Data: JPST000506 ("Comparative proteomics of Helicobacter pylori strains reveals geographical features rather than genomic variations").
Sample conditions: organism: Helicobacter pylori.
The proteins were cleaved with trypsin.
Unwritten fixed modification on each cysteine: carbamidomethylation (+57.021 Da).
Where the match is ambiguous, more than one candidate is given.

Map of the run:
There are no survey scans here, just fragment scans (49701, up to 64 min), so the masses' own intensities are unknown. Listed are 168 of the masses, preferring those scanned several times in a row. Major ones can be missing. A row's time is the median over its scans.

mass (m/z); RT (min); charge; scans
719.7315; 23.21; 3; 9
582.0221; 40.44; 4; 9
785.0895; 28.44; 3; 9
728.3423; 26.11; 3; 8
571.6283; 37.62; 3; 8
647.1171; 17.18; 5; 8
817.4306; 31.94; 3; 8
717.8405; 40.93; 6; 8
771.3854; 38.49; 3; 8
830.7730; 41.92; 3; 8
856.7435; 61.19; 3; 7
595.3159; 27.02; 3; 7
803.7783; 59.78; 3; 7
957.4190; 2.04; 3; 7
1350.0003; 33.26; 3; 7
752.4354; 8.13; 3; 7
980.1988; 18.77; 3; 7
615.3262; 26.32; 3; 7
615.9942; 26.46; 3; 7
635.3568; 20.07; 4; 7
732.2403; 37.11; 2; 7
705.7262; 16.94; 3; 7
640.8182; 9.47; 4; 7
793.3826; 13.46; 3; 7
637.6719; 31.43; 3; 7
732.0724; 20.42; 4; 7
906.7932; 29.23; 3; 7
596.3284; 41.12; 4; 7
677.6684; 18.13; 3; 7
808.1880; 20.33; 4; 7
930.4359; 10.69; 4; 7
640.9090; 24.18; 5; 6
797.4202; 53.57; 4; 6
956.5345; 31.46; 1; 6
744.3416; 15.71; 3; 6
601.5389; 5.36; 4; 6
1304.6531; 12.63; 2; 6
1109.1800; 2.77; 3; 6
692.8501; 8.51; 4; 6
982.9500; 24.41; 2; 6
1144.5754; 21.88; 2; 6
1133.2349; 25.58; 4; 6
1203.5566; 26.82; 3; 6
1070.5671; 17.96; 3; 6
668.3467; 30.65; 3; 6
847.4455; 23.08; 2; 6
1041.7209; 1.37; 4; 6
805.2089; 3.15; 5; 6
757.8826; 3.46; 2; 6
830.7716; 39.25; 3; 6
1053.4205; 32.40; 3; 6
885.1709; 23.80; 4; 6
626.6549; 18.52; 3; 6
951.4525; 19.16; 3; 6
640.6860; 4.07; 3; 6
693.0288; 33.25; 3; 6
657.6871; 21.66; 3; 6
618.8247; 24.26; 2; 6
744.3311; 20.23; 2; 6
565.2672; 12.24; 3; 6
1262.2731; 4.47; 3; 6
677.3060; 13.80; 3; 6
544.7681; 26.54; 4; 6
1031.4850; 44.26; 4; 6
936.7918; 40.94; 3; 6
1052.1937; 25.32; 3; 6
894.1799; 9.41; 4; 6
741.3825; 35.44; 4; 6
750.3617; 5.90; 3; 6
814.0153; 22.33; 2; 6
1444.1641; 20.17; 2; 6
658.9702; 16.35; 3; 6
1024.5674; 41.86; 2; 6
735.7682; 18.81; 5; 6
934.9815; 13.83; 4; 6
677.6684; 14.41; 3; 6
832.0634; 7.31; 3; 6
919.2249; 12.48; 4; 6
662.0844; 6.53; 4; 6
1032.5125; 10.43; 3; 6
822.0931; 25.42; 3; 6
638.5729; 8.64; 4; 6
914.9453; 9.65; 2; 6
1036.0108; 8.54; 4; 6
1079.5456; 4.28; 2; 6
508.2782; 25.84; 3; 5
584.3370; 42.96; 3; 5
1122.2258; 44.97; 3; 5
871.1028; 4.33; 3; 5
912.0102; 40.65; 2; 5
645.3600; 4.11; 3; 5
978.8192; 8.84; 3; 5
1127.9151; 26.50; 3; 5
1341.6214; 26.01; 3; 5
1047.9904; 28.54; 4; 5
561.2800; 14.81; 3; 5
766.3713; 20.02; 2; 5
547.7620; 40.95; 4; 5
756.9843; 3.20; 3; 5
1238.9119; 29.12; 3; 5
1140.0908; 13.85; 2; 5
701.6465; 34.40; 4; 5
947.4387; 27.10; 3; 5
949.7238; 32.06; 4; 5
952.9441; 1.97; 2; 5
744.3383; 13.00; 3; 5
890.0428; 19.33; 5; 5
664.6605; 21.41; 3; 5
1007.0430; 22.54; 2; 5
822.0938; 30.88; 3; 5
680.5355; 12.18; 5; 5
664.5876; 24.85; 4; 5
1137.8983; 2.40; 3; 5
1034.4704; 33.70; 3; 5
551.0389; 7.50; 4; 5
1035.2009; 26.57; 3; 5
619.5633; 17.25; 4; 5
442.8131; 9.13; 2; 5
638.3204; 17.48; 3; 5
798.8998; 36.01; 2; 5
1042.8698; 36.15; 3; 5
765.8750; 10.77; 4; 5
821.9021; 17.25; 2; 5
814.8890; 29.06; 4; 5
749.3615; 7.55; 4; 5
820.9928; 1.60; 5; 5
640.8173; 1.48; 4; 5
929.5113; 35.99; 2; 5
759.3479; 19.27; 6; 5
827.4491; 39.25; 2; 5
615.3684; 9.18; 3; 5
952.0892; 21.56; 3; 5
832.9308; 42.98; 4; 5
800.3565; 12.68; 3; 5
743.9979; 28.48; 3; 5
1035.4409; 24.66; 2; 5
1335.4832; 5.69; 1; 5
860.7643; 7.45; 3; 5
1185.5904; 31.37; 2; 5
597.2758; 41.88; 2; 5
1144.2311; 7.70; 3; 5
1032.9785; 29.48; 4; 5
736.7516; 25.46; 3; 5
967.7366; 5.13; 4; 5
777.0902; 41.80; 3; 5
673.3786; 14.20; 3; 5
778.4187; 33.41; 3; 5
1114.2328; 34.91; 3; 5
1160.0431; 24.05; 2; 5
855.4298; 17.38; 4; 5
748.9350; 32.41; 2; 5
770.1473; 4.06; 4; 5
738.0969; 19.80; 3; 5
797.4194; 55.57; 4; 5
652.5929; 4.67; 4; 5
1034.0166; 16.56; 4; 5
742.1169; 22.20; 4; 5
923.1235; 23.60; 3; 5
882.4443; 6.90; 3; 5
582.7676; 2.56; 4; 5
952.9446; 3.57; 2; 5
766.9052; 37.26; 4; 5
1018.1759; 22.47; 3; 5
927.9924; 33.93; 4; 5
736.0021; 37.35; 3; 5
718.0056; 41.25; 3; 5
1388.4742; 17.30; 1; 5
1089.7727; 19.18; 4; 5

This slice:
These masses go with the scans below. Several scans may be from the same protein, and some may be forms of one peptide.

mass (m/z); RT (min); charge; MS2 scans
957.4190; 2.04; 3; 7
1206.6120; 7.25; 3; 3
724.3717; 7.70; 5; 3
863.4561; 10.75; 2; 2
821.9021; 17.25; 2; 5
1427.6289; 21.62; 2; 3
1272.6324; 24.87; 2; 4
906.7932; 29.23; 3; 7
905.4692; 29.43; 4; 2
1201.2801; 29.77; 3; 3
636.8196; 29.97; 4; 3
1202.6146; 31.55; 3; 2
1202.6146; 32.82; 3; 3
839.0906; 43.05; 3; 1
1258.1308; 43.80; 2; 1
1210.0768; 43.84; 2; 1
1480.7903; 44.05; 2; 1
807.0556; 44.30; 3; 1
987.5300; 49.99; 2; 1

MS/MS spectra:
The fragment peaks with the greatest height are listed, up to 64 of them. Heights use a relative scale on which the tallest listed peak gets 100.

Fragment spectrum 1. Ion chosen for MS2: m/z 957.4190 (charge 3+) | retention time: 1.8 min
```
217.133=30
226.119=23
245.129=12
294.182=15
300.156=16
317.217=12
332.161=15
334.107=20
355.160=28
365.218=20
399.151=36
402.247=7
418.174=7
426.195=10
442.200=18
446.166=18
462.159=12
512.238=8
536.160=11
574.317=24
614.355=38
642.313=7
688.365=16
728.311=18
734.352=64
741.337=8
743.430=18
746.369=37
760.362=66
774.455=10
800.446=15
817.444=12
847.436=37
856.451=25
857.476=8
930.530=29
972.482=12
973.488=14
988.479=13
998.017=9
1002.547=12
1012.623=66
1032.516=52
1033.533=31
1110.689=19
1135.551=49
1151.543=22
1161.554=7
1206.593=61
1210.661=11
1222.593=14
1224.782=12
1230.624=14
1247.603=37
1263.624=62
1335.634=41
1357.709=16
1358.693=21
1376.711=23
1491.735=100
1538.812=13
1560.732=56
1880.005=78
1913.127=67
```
Identified fragments: 294.182 = y2, 365.218 = y3, 988.479 = y8, 1151.543 = y9, 1222.593 = y10, 446.166 = b4, 418.174 = a4
Matches:
- DSGWISLCTCNPQEAYDFTLM(ox)AFK: probable, 85%
- other: unlikely, 15%
Likely also present: LPSVSFSVISMDLPFSQGQICGAEGIK (3+), giving 317.217 = y3, 574.317 = y6, 734.352 = y7, 817.444 = b8, 847.436 = y8, 930.530 = b9, 1032.516 = y10, 1247.603 = y12, 1263.624 = b12, 1376.711 = b13

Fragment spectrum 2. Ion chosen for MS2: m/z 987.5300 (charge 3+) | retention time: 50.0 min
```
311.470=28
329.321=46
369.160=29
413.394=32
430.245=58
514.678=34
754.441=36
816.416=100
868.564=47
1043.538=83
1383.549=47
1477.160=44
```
Identified fragments: 430.245 = y4, 816.416 = y8, 1043.538 = y10, 868.564 = b8
Matches:
- IITTVLQVISNVIDYNMNISEAVSAPR: possible, 60%
- other: possible, 40%

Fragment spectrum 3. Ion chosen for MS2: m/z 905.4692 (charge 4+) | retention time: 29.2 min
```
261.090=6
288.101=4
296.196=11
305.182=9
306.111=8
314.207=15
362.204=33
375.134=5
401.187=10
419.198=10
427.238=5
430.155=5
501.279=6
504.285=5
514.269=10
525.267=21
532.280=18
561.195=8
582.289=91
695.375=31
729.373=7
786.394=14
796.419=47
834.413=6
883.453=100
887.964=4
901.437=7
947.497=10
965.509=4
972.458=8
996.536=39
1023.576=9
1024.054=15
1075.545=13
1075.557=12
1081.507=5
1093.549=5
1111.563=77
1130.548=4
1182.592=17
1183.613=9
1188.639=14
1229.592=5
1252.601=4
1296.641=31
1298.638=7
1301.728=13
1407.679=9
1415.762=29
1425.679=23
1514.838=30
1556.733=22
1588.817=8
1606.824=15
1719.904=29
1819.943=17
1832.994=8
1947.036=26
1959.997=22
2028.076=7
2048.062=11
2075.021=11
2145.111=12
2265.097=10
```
Identified fragments: 305.182 = y3, 362.204 = y4, 525.267 = y5, 582.289 = y6, 695.375 = y7, 796.419 = y8, 883.453 = y9, 996.536 = y10, 1111.563 = y11, 1182.592 = y12, 1296.641 = y13, 1425.679 = y14, 1183.613 = y22 2+, 314.207 = b3, 532.280 = b5, 1252.601 = b13, 1606.824 = b16, 1719.904 = b17, 1832.994 = b18, 1947.036 = b19, 1093.549 = y11-H2O, 1407.679 = y14-H2O, 296.196 = b3-H2O, 427.238 = b4-H2O, 514.269 = b5-H2O, 1588.817 = b16-H2O, 965.509 = b19-NH3 2+, 504.285 = a5, 288.101 = int. SMS-H2O, 306.111 = int. SMS, 419.198 = int. ISMS, 430.155 = int. ENAD
Matches:
- IISMSPPSSGGTHLIQILNVM(ox)ENADLSTLGYGASK at M+1: probable, 90%

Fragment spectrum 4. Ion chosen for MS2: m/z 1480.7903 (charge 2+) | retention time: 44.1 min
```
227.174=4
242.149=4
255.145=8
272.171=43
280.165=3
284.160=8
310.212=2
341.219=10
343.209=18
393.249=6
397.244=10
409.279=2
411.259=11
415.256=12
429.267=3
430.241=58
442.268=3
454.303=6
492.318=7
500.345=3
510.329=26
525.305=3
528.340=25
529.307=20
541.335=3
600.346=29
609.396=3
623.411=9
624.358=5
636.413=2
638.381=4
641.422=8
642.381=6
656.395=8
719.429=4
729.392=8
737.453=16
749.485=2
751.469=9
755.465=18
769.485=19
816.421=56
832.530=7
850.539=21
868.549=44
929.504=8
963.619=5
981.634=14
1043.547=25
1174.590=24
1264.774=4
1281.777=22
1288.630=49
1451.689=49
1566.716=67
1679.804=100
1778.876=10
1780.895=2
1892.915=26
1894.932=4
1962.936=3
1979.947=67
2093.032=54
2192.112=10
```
Identified fragments: 272.171 = y2, 343.209 = y3, 430.241 = y4, 529.307 = y5, 600.346 = y6, 729.392 = y7, 816.421 = y8, 929.504 = y9, 1043.547 = y10, 1174.590 = y11, 1288.630 = y12, 1451.689 = y13, 1566.716 = y14, 1679.804 = y15, 1778.876 = y16, 1892.915 = y17, 1979.947 = y18, 2093.032 = y19, 2192.112 = y20, 227.174 = b2, 429.267 = b4, 528.340 = b5, 641.422 = b6, 769.485 = b7, 868.549 = b8, 981.634 = b9, 1281.777 = b12, 255.145 = y2-NH3, 1962.936 = y18-NH3, 310.212 = b3-H2O, 411.259 = b4-H2O, 510.329 = b5-H2O, 623.411 = b6-H2O, 751.469 = b7-H2O, 850.539 = b8-H2O, 963.619 = b9-H2O, 500.345 = a5, 242.149 = int. LQ, 341.219 = int. VLQ, 415.256 = int. ITTV, 442.268 = int. TVLQ, 454.303 = int. LQVI
Matches:
- IITTVLQVISNVIDYNMNISEAVSAPR: confident, 99%

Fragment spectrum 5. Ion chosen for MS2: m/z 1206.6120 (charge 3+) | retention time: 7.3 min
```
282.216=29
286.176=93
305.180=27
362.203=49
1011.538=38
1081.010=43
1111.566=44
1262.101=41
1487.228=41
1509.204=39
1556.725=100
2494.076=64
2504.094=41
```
Identified fragments: 305.180 = y3, 362.203 = y4, 1111.566 = y11, 1556.725 = y15, 1487.228 = y29 2+
Matches:
- IISM(ox)SPPSSGGTHLIQILNVMENADLSTLGYGASK: possible, 60%
- other: possible, 40%

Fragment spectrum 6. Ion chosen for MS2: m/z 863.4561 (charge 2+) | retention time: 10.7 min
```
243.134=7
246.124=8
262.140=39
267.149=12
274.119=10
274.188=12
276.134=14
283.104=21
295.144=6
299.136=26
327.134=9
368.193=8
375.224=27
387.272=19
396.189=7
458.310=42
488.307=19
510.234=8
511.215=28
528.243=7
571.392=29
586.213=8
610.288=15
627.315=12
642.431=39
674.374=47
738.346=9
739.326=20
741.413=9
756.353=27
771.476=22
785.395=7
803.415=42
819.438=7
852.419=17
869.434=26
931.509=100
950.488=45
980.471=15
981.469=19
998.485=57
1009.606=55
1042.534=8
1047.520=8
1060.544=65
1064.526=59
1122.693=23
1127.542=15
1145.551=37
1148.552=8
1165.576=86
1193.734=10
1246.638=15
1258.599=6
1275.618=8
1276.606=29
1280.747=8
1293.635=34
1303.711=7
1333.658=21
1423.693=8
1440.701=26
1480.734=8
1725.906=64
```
Identified fragments: 1009.606 = y9, 1122.693 = y10, 1193.734 = y11, 1280.747 = y12, 741.413 = y14 2+, 586.213 = b6-H2O, 1725.906 = precursor
Matches:
- DESNSAIGSLLHELLK: probable, 90%
Likely also present: QGNLDVELEFFQTNFEGEIIDK (3+), giving 262.140 = y2, 375.224 = y3, 488.307 = y4, 528.243 = b5, 627.315 = b6, 674.374 = y6, 756.353 = b7, 803.415 = y7, 869.434 = b8, 950.488 = y8, 998.485 = b9, 1064.526 = y9, 1145.551 = b10, 1165.576 = y10, 1293.635 = y11, 1440.701 = y12

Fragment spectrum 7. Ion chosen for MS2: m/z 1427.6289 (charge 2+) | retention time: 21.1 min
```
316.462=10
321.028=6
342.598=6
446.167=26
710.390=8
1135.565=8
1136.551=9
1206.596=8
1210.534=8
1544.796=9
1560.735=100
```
Against scan 1, the neutral mass is about 15.99 Da lighter. Recurring here: that scan's b4. Shifted by that mass: that scan's y9 to 1135.565, y10 to 1206.596.
Identified fragments: 710.390 = y6, 1135.565 = y9, 1206.596 = y10, 1560.735 = y13, 446.167 = b4
Matches:
- DSGWISLCTCNPQEAYDFTLMAFK: possible, 60%
- other: possible, 40%

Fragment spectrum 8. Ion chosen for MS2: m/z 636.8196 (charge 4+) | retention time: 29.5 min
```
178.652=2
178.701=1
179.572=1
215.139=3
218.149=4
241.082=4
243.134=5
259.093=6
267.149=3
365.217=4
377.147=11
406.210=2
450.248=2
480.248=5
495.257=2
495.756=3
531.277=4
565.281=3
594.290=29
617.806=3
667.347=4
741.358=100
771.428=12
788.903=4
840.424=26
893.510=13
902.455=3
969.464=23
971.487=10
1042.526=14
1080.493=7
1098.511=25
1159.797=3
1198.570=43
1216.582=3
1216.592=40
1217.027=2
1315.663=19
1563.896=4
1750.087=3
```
Identified fragments: 218.149 = y2, 365.217 = y3, 480.248 = y4, 594.290 = y5, 741.358 = y6, 840.424 = y7, 969.464 = y8, 1098.511 = y9, 450.248 = b4, 771.428 = b7, 902.455 = b8, 495.257 = b9 2+, 617.806 = b12 2+, 667.347 = b13 2+, 1080.493 = y9-H2O, 971.487 = b9-H2O, 1042.526 = b10-H2O, 565.281 = b11-H2O 2+, 1216.592 = b12-H2O, 1315.663 = b13-H2O, 215.139 = int. IE-CO, 241.082 = int. EE-H2O, 243.134 = int. IE, 259.093 = int. EE, 377.147 = int. FND, 495.756 = b9 2+ isotope
Matches:
- AQLHHAIMSASSVIEEVFNDFAK: confident, 99%

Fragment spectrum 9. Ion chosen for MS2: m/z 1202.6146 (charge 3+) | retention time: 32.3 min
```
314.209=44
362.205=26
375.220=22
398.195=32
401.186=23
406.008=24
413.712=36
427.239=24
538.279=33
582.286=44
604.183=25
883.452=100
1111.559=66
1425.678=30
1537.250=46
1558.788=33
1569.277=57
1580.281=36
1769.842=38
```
Identified fragments: 362.205 = y4, 582.286 = y6, 883.452 = y9, 1111.559 = y11, 1425.678 = y14, 1769.842 = y17
Matches:
- IVSM(ox)SPPSSGGTHLIQILNVMENADLSTLGYGASK at M+2: possible, 50%
- IVSMSPPSSGGTHLIQILNVM(ox)ENADLSTLGYGASK at M+2: unlikely, 5%
- other: possible, 45%

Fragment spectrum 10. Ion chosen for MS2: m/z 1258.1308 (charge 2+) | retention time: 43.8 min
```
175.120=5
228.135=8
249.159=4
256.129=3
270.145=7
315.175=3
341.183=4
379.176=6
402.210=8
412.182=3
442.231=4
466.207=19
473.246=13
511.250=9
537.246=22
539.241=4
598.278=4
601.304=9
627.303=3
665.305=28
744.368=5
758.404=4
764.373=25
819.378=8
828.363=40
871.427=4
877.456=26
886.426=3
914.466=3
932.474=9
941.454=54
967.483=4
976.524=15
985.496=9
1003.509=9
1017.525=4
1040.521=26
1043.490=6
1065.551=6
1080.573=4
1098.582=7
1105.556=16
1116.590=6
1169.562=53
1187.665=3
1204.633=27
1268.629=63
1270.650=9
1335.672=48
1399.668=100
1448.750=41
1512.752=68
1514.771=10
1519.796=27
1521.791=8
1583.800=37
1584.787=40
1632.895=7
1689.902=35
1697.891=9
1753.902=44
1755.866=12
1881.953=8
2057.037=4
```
Identified fragments: 175.120 = y1, 379.176 = y3, 466.207 = y4, 537.246 = y5, 665.305 = y6, 828.363 = y7, 941.454 = y8, 1040.521 = y9, 1169.562 = y10, 1268.629 = y11, 1399.668 = y12, 1512.752 = y13, 1583.800 = y14, 1753.902 = y16, 877.456 = y16 2+, 1881.953 = y17, 819.378 = b9, 932.474 = b10, 1003.509 = b11, 1116.590 = b12, 402.210 = y4-CH4SO, 473.246 = y5-CH4SO, 601.304 = y6-CH4SO, 764.373 = y7-CH4SO, 976.524 = y9-CH4SO, 1204.633 = y11-CH4SO, 1335.672 = y12-CH4SO, 1448.750 = y13-CH4SO, 1519.796 = y14-CH4SO, 1689.902 = y16-CH4SO, 1105.556 = y21-H2O 2+, 270.145 = b3-H2O, 341.183 = b4-H2O, 442.231 = b5-H2O, 914.466 = b10-H2O, 985.496 = b11-H2O, 1098.582 = b12-H2O
Matches:
- VSTATSSQGLALMVEVLYQASGM(ox)R: confident, 99%

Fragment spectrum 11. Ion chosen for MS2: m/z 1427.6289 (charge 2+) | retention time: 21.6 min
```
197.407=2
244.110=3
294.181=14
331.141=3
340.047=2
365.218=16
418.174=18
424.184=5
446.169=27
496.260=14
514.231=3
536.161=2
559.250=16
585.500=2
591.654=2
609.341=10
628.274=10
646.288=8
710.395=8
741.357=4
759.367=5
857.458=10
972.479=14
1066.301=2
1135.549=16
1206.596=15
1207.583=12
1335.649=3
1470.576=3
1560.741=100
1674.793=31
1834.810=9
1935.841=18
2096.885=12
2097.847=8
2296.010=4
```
Compared with scan 1, the neutral mass is about 15.99 Da lighter. Shared peaks include scan 1's b4, y2 and y3. Moved by the same mass: that scan's y8 to 972.479, y9 to 1135.549, y10 to 1206.596.
Identified fragments: 294.181 = y2, 365.218 = y3, 496.260 = y4, 609.341 = y5, 710.395 = y6, 857.458 = y7, 972.479 = y8, 1135.549 = y9, 1206.596 = y10, 1560.741 = y13, 1674.793 = y14, 1834.810 = y15, 1935.841 = y16, 2296.010 = y19, 446.169 = b4, 559.250 = b5, 646.288 = b6, 759.367 = b7, 628.274 = b6-H2O, 741.357 = b7-H2O, 418.174 = a4, 244.110 = int. GW, 331.141 = int. SGW, 536.161 = int. CTCN
Matches:
- DSGWISLCTCNPQEAYDFTLMAFK: confident, 99%

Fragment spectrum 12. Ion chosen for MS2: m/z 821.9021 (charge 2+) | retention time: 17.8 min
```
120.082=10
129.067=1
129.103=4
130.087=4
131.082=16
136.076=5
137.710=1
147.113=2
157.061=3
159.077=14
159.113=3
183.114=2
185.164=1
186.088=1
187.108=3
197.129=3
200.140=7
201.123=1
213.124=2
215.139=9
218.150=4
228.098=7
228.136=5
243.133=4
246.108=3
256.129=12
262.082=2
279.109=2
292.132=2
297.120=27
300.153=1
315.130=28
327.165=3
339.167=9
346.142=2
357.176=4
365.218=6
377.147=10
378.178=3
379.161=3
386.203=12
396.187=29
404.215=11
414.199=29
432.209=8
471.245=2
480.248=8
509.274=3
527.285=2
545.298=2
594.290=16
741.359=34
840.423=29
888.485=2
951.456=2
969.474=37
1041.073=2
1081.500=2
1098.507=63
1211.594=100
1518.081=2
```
Relative to scan 8, this peptide measures about 901.46 Da lighter. Shared peaks include scan 8's y2, y3, y4, y5, y6, y7, y8 and y9.
Identified fragments: 147.113 = y1, 218.150 = y2, 365.218 = y3, 480.248 = y4, 594.290 = y5, 741.359 = y6, 840.423 = y7, 969.474 = y8, 1098.507 = y9, 1211.594 = y10, 159.077 = b2, 246.108 = b3, 432.209 = b5, 545.298 = b6, 129.103 = y1-H2O, 130.087 = y1-NH3, 200.140 = y2-H2O, 201.123 = y2-NH3, 951.456 = y8-H2O, 228.098 = b3-H2O, 315.130 = b4-H2O, 414.199 = b5-H2O, 527.285 = b6-H2O, 131.082 = a2, 404.215 = a5, 159.113 = int. SV-CO, 187.108 = int. SV, 215.139 = int. IE-CO, 243.133 = int. IE, 377.147 = int. FND, 471.245 = int. VIEE, 120.082 = imm F
Matches:
- SASSVIEEVFNDFAK: confident, 99%

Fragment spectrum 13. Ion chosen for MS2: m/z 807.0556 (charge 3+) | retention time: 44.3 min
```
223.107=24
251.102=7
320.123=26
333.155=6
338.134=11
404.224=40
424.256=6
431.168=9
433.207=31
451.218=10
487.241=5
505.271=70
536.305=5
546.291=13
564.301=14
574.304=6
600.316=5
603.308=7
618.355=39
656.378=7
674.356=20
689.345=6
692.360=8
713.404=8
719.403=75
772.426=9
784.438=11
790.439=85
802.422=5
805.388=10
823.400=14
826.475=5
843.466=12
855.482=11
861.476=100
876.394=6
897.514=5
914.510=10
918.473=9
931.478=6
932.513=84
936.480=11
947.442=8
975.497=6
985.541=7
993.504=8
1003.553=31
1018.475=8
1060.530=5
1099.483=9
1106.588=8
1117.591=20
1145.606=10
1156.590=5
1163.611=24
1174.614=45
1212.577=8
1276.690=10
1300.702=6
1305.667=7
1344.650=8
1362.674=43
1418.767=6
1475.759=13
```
Identified fragments: 689.345 = y6, 802.422 = y7, 931.478 = y8, 1060.530 = y9, 805.388 = y13 2+, 1099.483 = b9, 1212.577 = b10, 320.123 = a3
Matches:
- DMTIVHLCEIFEEINEDALK: probable, 90%
Likely also present: SYSILGAMIGLGIAAFGGAIGMGNAAAATITGTAR (4+), giving 251.102 = b2, 338.134 = b3, 404.224 = y4, 451.218 = b4, 505.271 = y5, 564.301 = b5, 618.355 = y6, 692.360 = b7, 719.403 = y7, 790.439 = y8, 823.400 = b8, 861.476 = y9, 932.513 = y10, 993.504 = b10, 1003.553 = y11, 1106.588 = b11, 1117.591 = y12, 1163.611 = b12, 1174.614 = y13, 1276.690 = b13, 1305.667 = y14, 1362.674 = y15, 1418.767 = b15, 1475.759 = y16

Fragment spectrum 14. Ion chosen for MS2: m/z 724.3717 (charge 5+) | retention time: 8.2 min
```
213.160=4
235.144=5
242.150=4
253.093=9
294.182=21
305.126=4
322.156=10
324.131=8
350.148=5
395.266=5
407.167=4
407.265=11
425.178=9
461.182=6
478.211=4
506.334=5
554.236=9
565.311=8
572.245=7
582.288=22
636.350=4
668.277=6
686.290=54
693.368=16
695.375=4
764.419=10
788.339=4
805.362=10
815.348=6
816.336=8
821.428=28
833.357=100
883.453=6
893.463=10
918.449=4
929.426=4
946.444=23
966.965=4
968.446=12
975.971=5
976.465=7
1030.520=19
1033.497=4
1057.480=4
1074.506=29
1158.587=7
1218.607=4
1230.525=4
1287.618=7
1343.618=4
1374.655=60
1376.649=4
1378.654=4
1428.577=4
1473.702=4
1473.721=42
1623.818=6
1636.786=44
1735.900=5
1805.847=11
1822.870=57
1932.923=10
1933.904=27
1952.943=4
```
Identified fragments: 582.288 = y6, 695.375 = y7, 883.453 = y9, 1735.900 = b17, 1218.607 = b23 2+
Matches:
- IISM(ox)SPPSSGGTHLIQILNVMENADLSTLGYGASK: possible, 50%
- IISMSPPSSGGTHLIQILNVM(ox)ENADLSTLGYGASK: unlikely, 10%
- other: possible, 40%
Likely also present: DHATFNFLQWYVSEQHEEEVLFK (4+), giving 253.093 = b2, 294.182 = y2, 324.131 = b3, 407.265 = y3, 425.178 = b4, 506.334 = y4, 572.245 = b5, 686.290 = b6, 764.419 = y6, 833.357 = b7, 893.463 = y7, 946.444 = b8, 1030.520 = y8, 1074.506 = b9, 1287.618 = y10, 1374.655 = y11, 1473.721 = y12, 1636.786 = y13, 1822.870 = y14

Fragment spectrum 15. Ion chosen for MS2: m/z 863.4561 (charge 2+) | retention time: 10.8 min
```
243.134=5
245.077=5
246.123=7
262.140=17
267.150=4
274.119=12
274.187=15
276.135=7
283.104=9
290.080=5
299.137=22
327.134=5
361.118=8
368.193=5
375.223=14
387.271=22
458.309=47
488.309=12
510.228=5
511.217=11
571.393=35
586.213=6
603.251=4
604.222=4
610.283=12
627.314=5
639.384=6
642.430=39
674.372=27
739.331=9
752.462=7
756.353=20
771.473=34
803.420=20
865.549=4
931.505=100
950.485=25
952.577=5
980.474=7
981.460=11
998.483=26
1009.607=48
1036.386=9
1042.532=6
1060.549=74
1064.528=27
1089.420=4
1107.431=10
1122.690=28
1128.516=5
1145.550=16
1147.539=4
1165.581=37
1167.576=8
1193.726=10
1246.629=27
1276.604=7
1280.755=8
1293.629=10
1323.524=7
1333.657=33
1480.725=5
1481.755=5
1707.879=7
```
The same precursor as scan 6 and at about the same time. Recurring here: scan 6's y9, y10, y11 and y12.
Identified fragments: 639.384 = y5, 752.462 = y6, 865.549 = y7, 952.577 = y8, 1009.607 = y9, 1122.690 = y10, 1193.726 = y11, 1280.755 = y12, 245.077 = b2, 604.222 = b6, 586.213 = b6-H2O
Matches:
- DESNSAIGSLLHELLK: probable, 90%
Likely also present: YYSESYNEAFSWECEALALVR (3+), giving 274.187 = y2, 327.134 = b2, 387.271 = y3, 458.309 = y4, 571.393 = y5, 642.430 = y6, 771.473 = y7, 931.505 = y8, 1036.386 = b8, 1060.549 = y9, 1107.431 = b9, 1246.629 = y10, 1333.657 = y11, 1480.725 = y12

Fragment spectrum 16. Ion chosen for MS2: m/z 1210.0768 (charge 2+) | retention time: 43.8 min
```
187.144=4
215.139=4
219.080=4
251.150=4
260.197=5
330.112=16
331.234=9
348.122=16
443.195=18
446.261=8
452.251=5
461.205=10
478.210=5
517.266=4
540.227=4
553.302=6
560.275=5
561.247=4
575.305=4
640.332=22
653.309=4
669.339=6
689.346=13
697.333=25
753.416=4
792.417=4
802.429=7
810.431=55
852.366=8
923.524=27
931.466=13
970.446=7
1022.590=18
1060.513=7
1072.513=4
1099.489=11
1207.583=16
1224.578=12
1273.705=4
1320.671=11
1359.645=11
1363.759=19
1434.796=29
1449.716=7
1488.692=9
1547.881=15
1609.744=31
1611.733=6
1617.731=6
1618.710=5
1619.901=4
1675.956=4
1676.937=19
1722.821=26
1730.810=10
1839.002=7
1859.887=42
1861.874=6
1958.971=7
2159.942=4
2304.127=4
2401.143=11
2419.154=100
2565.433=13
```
The same neutral mass as scan 13, in a different charge state and at about the same time. Recurring here: scan 13's b9, y6, y7, y8 and y9.
Identified fragments: 260.197 = y2, 331.234 = y3, 446.261 = y4, 575.305 = y5, 689.346 = y6, 802.429 = y7, 931.466 = y8, 1060.513 = y9, 1207.583 = y10, 1320.671 = y11, 1449.716 = y12, 1609.744 = y13, 1722.821 = y14, 1859.887 = y15, 1958.971 = y16, 2304.127 = y19, 348.122 = b3, 461.205 = b4, 560.275 = b5, 697.333 = b6, 970.446 = b8, 1099.489 = b9, 1359.645 = b11, 1488.692 = b12, 1617.731 = b13, 1730.810 = b14, 2159.942 = b18, 330.112 = b3-H2O, 443.195 = b4-H2O, 792.417 = b7-H2O, 219.080 = a2, 669.339 = a6, 2419.154 = precursor, 187.144 = int. TI-CO, 215.139 = int. TI, 251.150 = int. HL, 540.227 = int. HLCE
Matches:
- DMTIVHLCEIFEEINEDALK: confident, 99%

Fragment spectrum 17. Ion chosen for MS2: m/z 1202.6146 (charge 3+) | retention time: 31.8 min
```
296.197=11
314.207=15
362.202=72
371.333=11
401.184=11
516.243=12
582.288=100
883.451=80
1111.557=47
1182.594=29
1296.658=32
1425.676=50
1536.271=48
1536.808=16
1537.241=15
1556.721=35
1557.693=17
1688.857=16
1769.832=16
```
Identified fragments: 362.202 = y4, 582.288 = y6, 883.451 = y9, 1111.557 = y11, 1182.594 = y12, 1296.658 = y13, 1425.676 = y14, 1556.721 = y15, 1769.832 = y17, 516.243 = b5-H2O
Matches:
- IVSM(ox)SPPSSGGTHLIQILNVMENADLSTLGYGASK at M+2: likely, 75%
- IVSM(ox)SPPSSGGTHLIQ(deam)ILNVMENADLSTLGYGASK at M+1: unlikely, 10%
- other: unlikely, 15%

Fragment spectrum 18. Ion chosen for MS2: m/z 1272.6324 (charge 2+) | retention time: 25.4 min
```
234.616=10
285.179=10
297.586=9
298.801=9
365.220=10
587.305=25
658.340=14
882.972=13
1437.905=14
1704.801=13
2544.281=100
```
Identified fragments: 365.220 = y3, 587.305 = b5, 658.340 = b6
Matches:
- AQLHHAIMSASSVIEEVFNDFAK: possible, 60%
- other: possible, 40%

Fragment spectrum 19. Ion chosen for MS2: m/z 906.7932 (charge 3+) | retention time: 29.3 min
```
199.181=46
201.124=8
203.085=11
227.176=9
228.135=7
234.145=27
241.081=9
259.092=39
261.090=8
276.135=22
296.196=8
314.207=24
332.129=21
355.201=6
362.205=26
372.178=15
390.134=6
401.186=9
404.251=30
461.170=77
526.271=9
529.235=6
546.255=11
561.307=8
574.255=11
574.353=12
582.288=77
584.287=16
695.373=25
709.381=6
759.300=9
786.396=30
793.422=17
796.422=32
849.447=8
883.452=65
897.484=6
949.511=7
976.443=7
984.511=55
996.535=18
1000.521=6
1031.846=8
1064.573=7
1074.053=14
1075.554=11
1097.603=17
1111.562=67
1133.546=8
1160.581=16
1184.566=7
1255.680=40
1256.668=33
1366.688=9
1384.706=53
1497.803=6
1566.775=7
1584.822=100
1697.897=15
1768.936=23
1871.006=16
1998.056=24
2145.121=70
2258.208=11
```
Identified fragments: 234.145 = y2, 362.205 = y4, 582.288 = y6, 695.373 = y7, 796.422 = y8, 883.452 = y9, 996.535 = y10, 1111.562 = y11
Matches:
- GGTHLIQILNVM(ox)ENADLSTLGYGASK: probable, 90%

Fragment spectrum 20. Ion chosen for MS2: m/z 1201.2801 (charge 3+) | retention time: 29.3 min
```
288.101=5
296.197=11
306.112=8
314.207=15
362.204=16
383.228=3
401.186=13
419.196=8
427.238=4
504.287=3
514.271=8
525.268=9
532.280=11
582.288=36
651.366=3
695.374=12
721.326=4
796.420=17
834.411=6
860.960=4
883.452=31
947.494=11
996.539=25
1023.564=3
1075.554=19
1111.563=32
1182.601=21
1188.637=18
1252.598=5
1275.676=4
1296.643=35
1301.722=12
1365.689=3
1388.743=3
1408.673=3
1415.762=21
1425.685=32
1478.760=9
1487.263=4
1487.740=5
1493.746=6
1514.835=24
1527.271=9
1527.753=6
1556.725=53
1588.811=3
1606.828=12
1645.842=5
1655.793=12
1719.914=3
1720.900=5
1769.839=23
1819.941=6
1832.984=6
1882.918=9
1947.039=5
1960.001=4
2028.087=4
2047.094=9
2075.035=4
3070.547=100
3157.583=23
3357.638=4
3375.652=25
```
Against scan 19, the neutral mass is about 883.46 Da heavier. The peaks in common include that scan's y4, y6, y7, y8, y9, y10 and y11.
Identified fragments: 362.204 = y4, 525.268 = y5, 582.288 = y6, 695.374 = y7, 796.420 = y8, 883.452 = y9, 996.539 = y10, 1111.563 = y11, 1182.601 = y12, 1296.643 = y13, 1425.685 = y14, 1556.725 = y15, 1655.793 = y16, 1769.839 = y17, 1882.918 = y18, 1487.263 = y29 2+, 3070.547 = y30, 3157.583 = y31, 3375.652 = y33, 314.207 = b3, 532.280 = b5, 1252.598 = b13, 1365.689 = b14, 1478.760 = b15, 1606.828 = b16, 1719.914 = b17, 1832.984 = b18, 1947.039 = b19, 1023.564 = b20 2+, 1527.271 = y30-NH3 2+, 3357.638 = y33-H2O, 296.197 = b3-H2O, 427.238 = b4-H2O, 514.271 = b5-H2O, 1588.811 = b16-H2O, 2028.087 = b20-H2O, 504.287 = a5, 288.101 = int. SMS-H2O, 306.112 = int. SMS, 419.196 = int. ISMS
Matches:
- IISMSPPSSGGTHLIQILNVMENADLSTLGYGASK: confident, 99%

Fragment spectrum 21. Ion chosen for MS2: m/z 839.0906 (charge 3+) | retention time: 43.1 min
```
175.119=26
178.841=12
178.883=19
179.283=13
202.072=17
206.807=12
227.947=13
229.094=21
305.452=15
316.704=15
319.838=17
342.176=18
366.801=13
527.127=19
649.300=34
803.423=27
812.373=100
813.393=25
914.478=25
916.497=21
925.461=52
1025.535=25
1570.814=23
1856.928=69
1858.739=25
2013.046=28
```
Identified fragments: 175.119 = y1, 649.300 = y6, 812.373 = y7, 925.461 = y8
Matches:
- VSTATSSQGLALM(ox)VEVLYQASGMR: possible, 60%
- other: possible, 40%

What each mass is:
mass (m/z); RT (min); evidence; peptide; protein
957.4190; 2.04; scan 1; DSGWISLCTCNPQEAYDFTLM(ox)AFK; a variant or close relative of 2-oxoacid:ferredoxin oxidoreductase subunit alpha (A0ABD7CCW7)
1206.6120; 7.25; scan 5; IISM(ox)SPPSSGGTHLIQILNVMENADLSTLGYGASK (uncertain); Glutathione hydrolase proenzyme (A0A1Q9JC25), if the peptide is right
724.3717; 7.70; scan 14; IISM(ox)SPPSSGGTHLIQILNVMENADLSTLGYGASK (uncertain); Glutathione hydrolase proenzyme (A0A1Q9JC25), if the peptide is right
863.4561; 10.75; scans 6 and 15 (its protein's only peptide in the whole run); DESNSAIGSLLHELLK; Exonuclease (A0A377RM10) (rests on one peptide)
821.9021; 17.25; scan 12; SASSVIEEVFNDFAK; 2-oxoacid:ferredoxin oxidoreductase subunit alpha (A0ABD7CCW7)
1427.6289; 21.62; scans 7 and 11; DSGWISLCTCNPQEAYDFTLMAFK; a variant or close relative of 2-oxoacid:ferredoxin oxidoreductase subunit alpha (A0ABD7CCW7)
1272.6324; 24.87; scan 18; AQLHHAIMSASSVIEEVFNDFAK (uncertain); 2-oxoacid:ferredoxin oxidoreductase subunit alpha (A0ABD7CCW7), if the peptide is right
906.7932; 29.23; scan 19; GGTHLIQILNVM(ox)ENADLSTLGYGASK; Glutathione hydrolase proenzyme (A0A1Q9JC25)
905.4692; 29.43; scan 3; IISMSPPSSGGTHLIQILNVM(ox)ENADLSTLGYGASK at M+1; Glutathione hydrolase proenzyme (A0A1Q9JC25)
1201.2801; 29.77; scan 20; IISMSPPSSGGTHLIQILNVMENADLSTLGYGASK; Glutathione hydrolase proenzyme (A0A1Q9JC25)
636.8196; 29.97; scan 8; AQLHHAIMSASSVIEEVFNDFAK; 2-oxoacid:ferredoxin oxidoreductase subunit alpha (A0ABD7CCW7)
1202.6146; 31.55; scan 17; IVSM(ox)SPPSSGGTHLIQILNVMENADLSTLGYGASK at M+2 (uncertain); a variant or close relative of Glutathione hydrolase proenzyme (A0A1Q9JC25)
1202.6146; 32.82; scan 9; IVSM(ox)SPPSSGGTHLIQILNVMENADLSTLGYGASK at M+2 (uncertain); a variant or close relative of Glutathione hydrolase proenzyme (A0A1Q9JC25), if the peptide is right
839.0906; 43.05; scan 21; VSTATSSQGLALM(ox)VEVLYQASGMR (uncertain); 2-oxoacid:ferredoxin oxidoreductase subunit alpha (A0ABD7CCW7), if the peptide is right
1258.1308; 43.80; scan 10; VSTATSSQGLALMVEVLYQASGM(ox)R; 2-oxoacid:ferredoxin oxidoreductase subunit alpha (A0ABD7CCW7)
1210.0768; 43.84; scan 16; DMTIVHLCEIFEEINEDALK; a variant or close relative of 2-oxoacid:ferredoxin oxidoreductase subunit alpha (A0ABD7CCW7)
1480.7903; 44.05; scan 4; IITTVLQVISNVIDYNMNISEAVSAPR; Glutathione hydrolase proenzyme (A0A1Q9JC25)
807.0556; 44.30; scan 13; DMTIVHLCEIFEEINEDALK; a variant or close relative of 2-oxoacid:ferredoxin oxidoreductase subunit alpha (A0ABD7CCW7)
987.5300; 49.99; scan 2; IITTVLQVISNVIDYNMNISEAVSAPR (uncertain); Glutathione hydrolase proenzyme (A0A1Q9JC25), if the peptide is right

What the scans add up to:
- Scans 1, 8, 10, 11, 12, 13 and 16: 5 peptides of 2-oxoacid:ferredoxin oxidoreductase subunit alpha (HGK51_05280, A0ABD7CCW7) or of its close relatives. Scans 7, 18 and 21 may belong here too.
- Scans 3, 4, 17, 19 and 20: 4 peptides of Glutathione hydrolase proenzyme (BIZ48_07095, A0A1Q9JC25) or of its close relatives. Scans 2, 5, 9 and 14 may belong here too.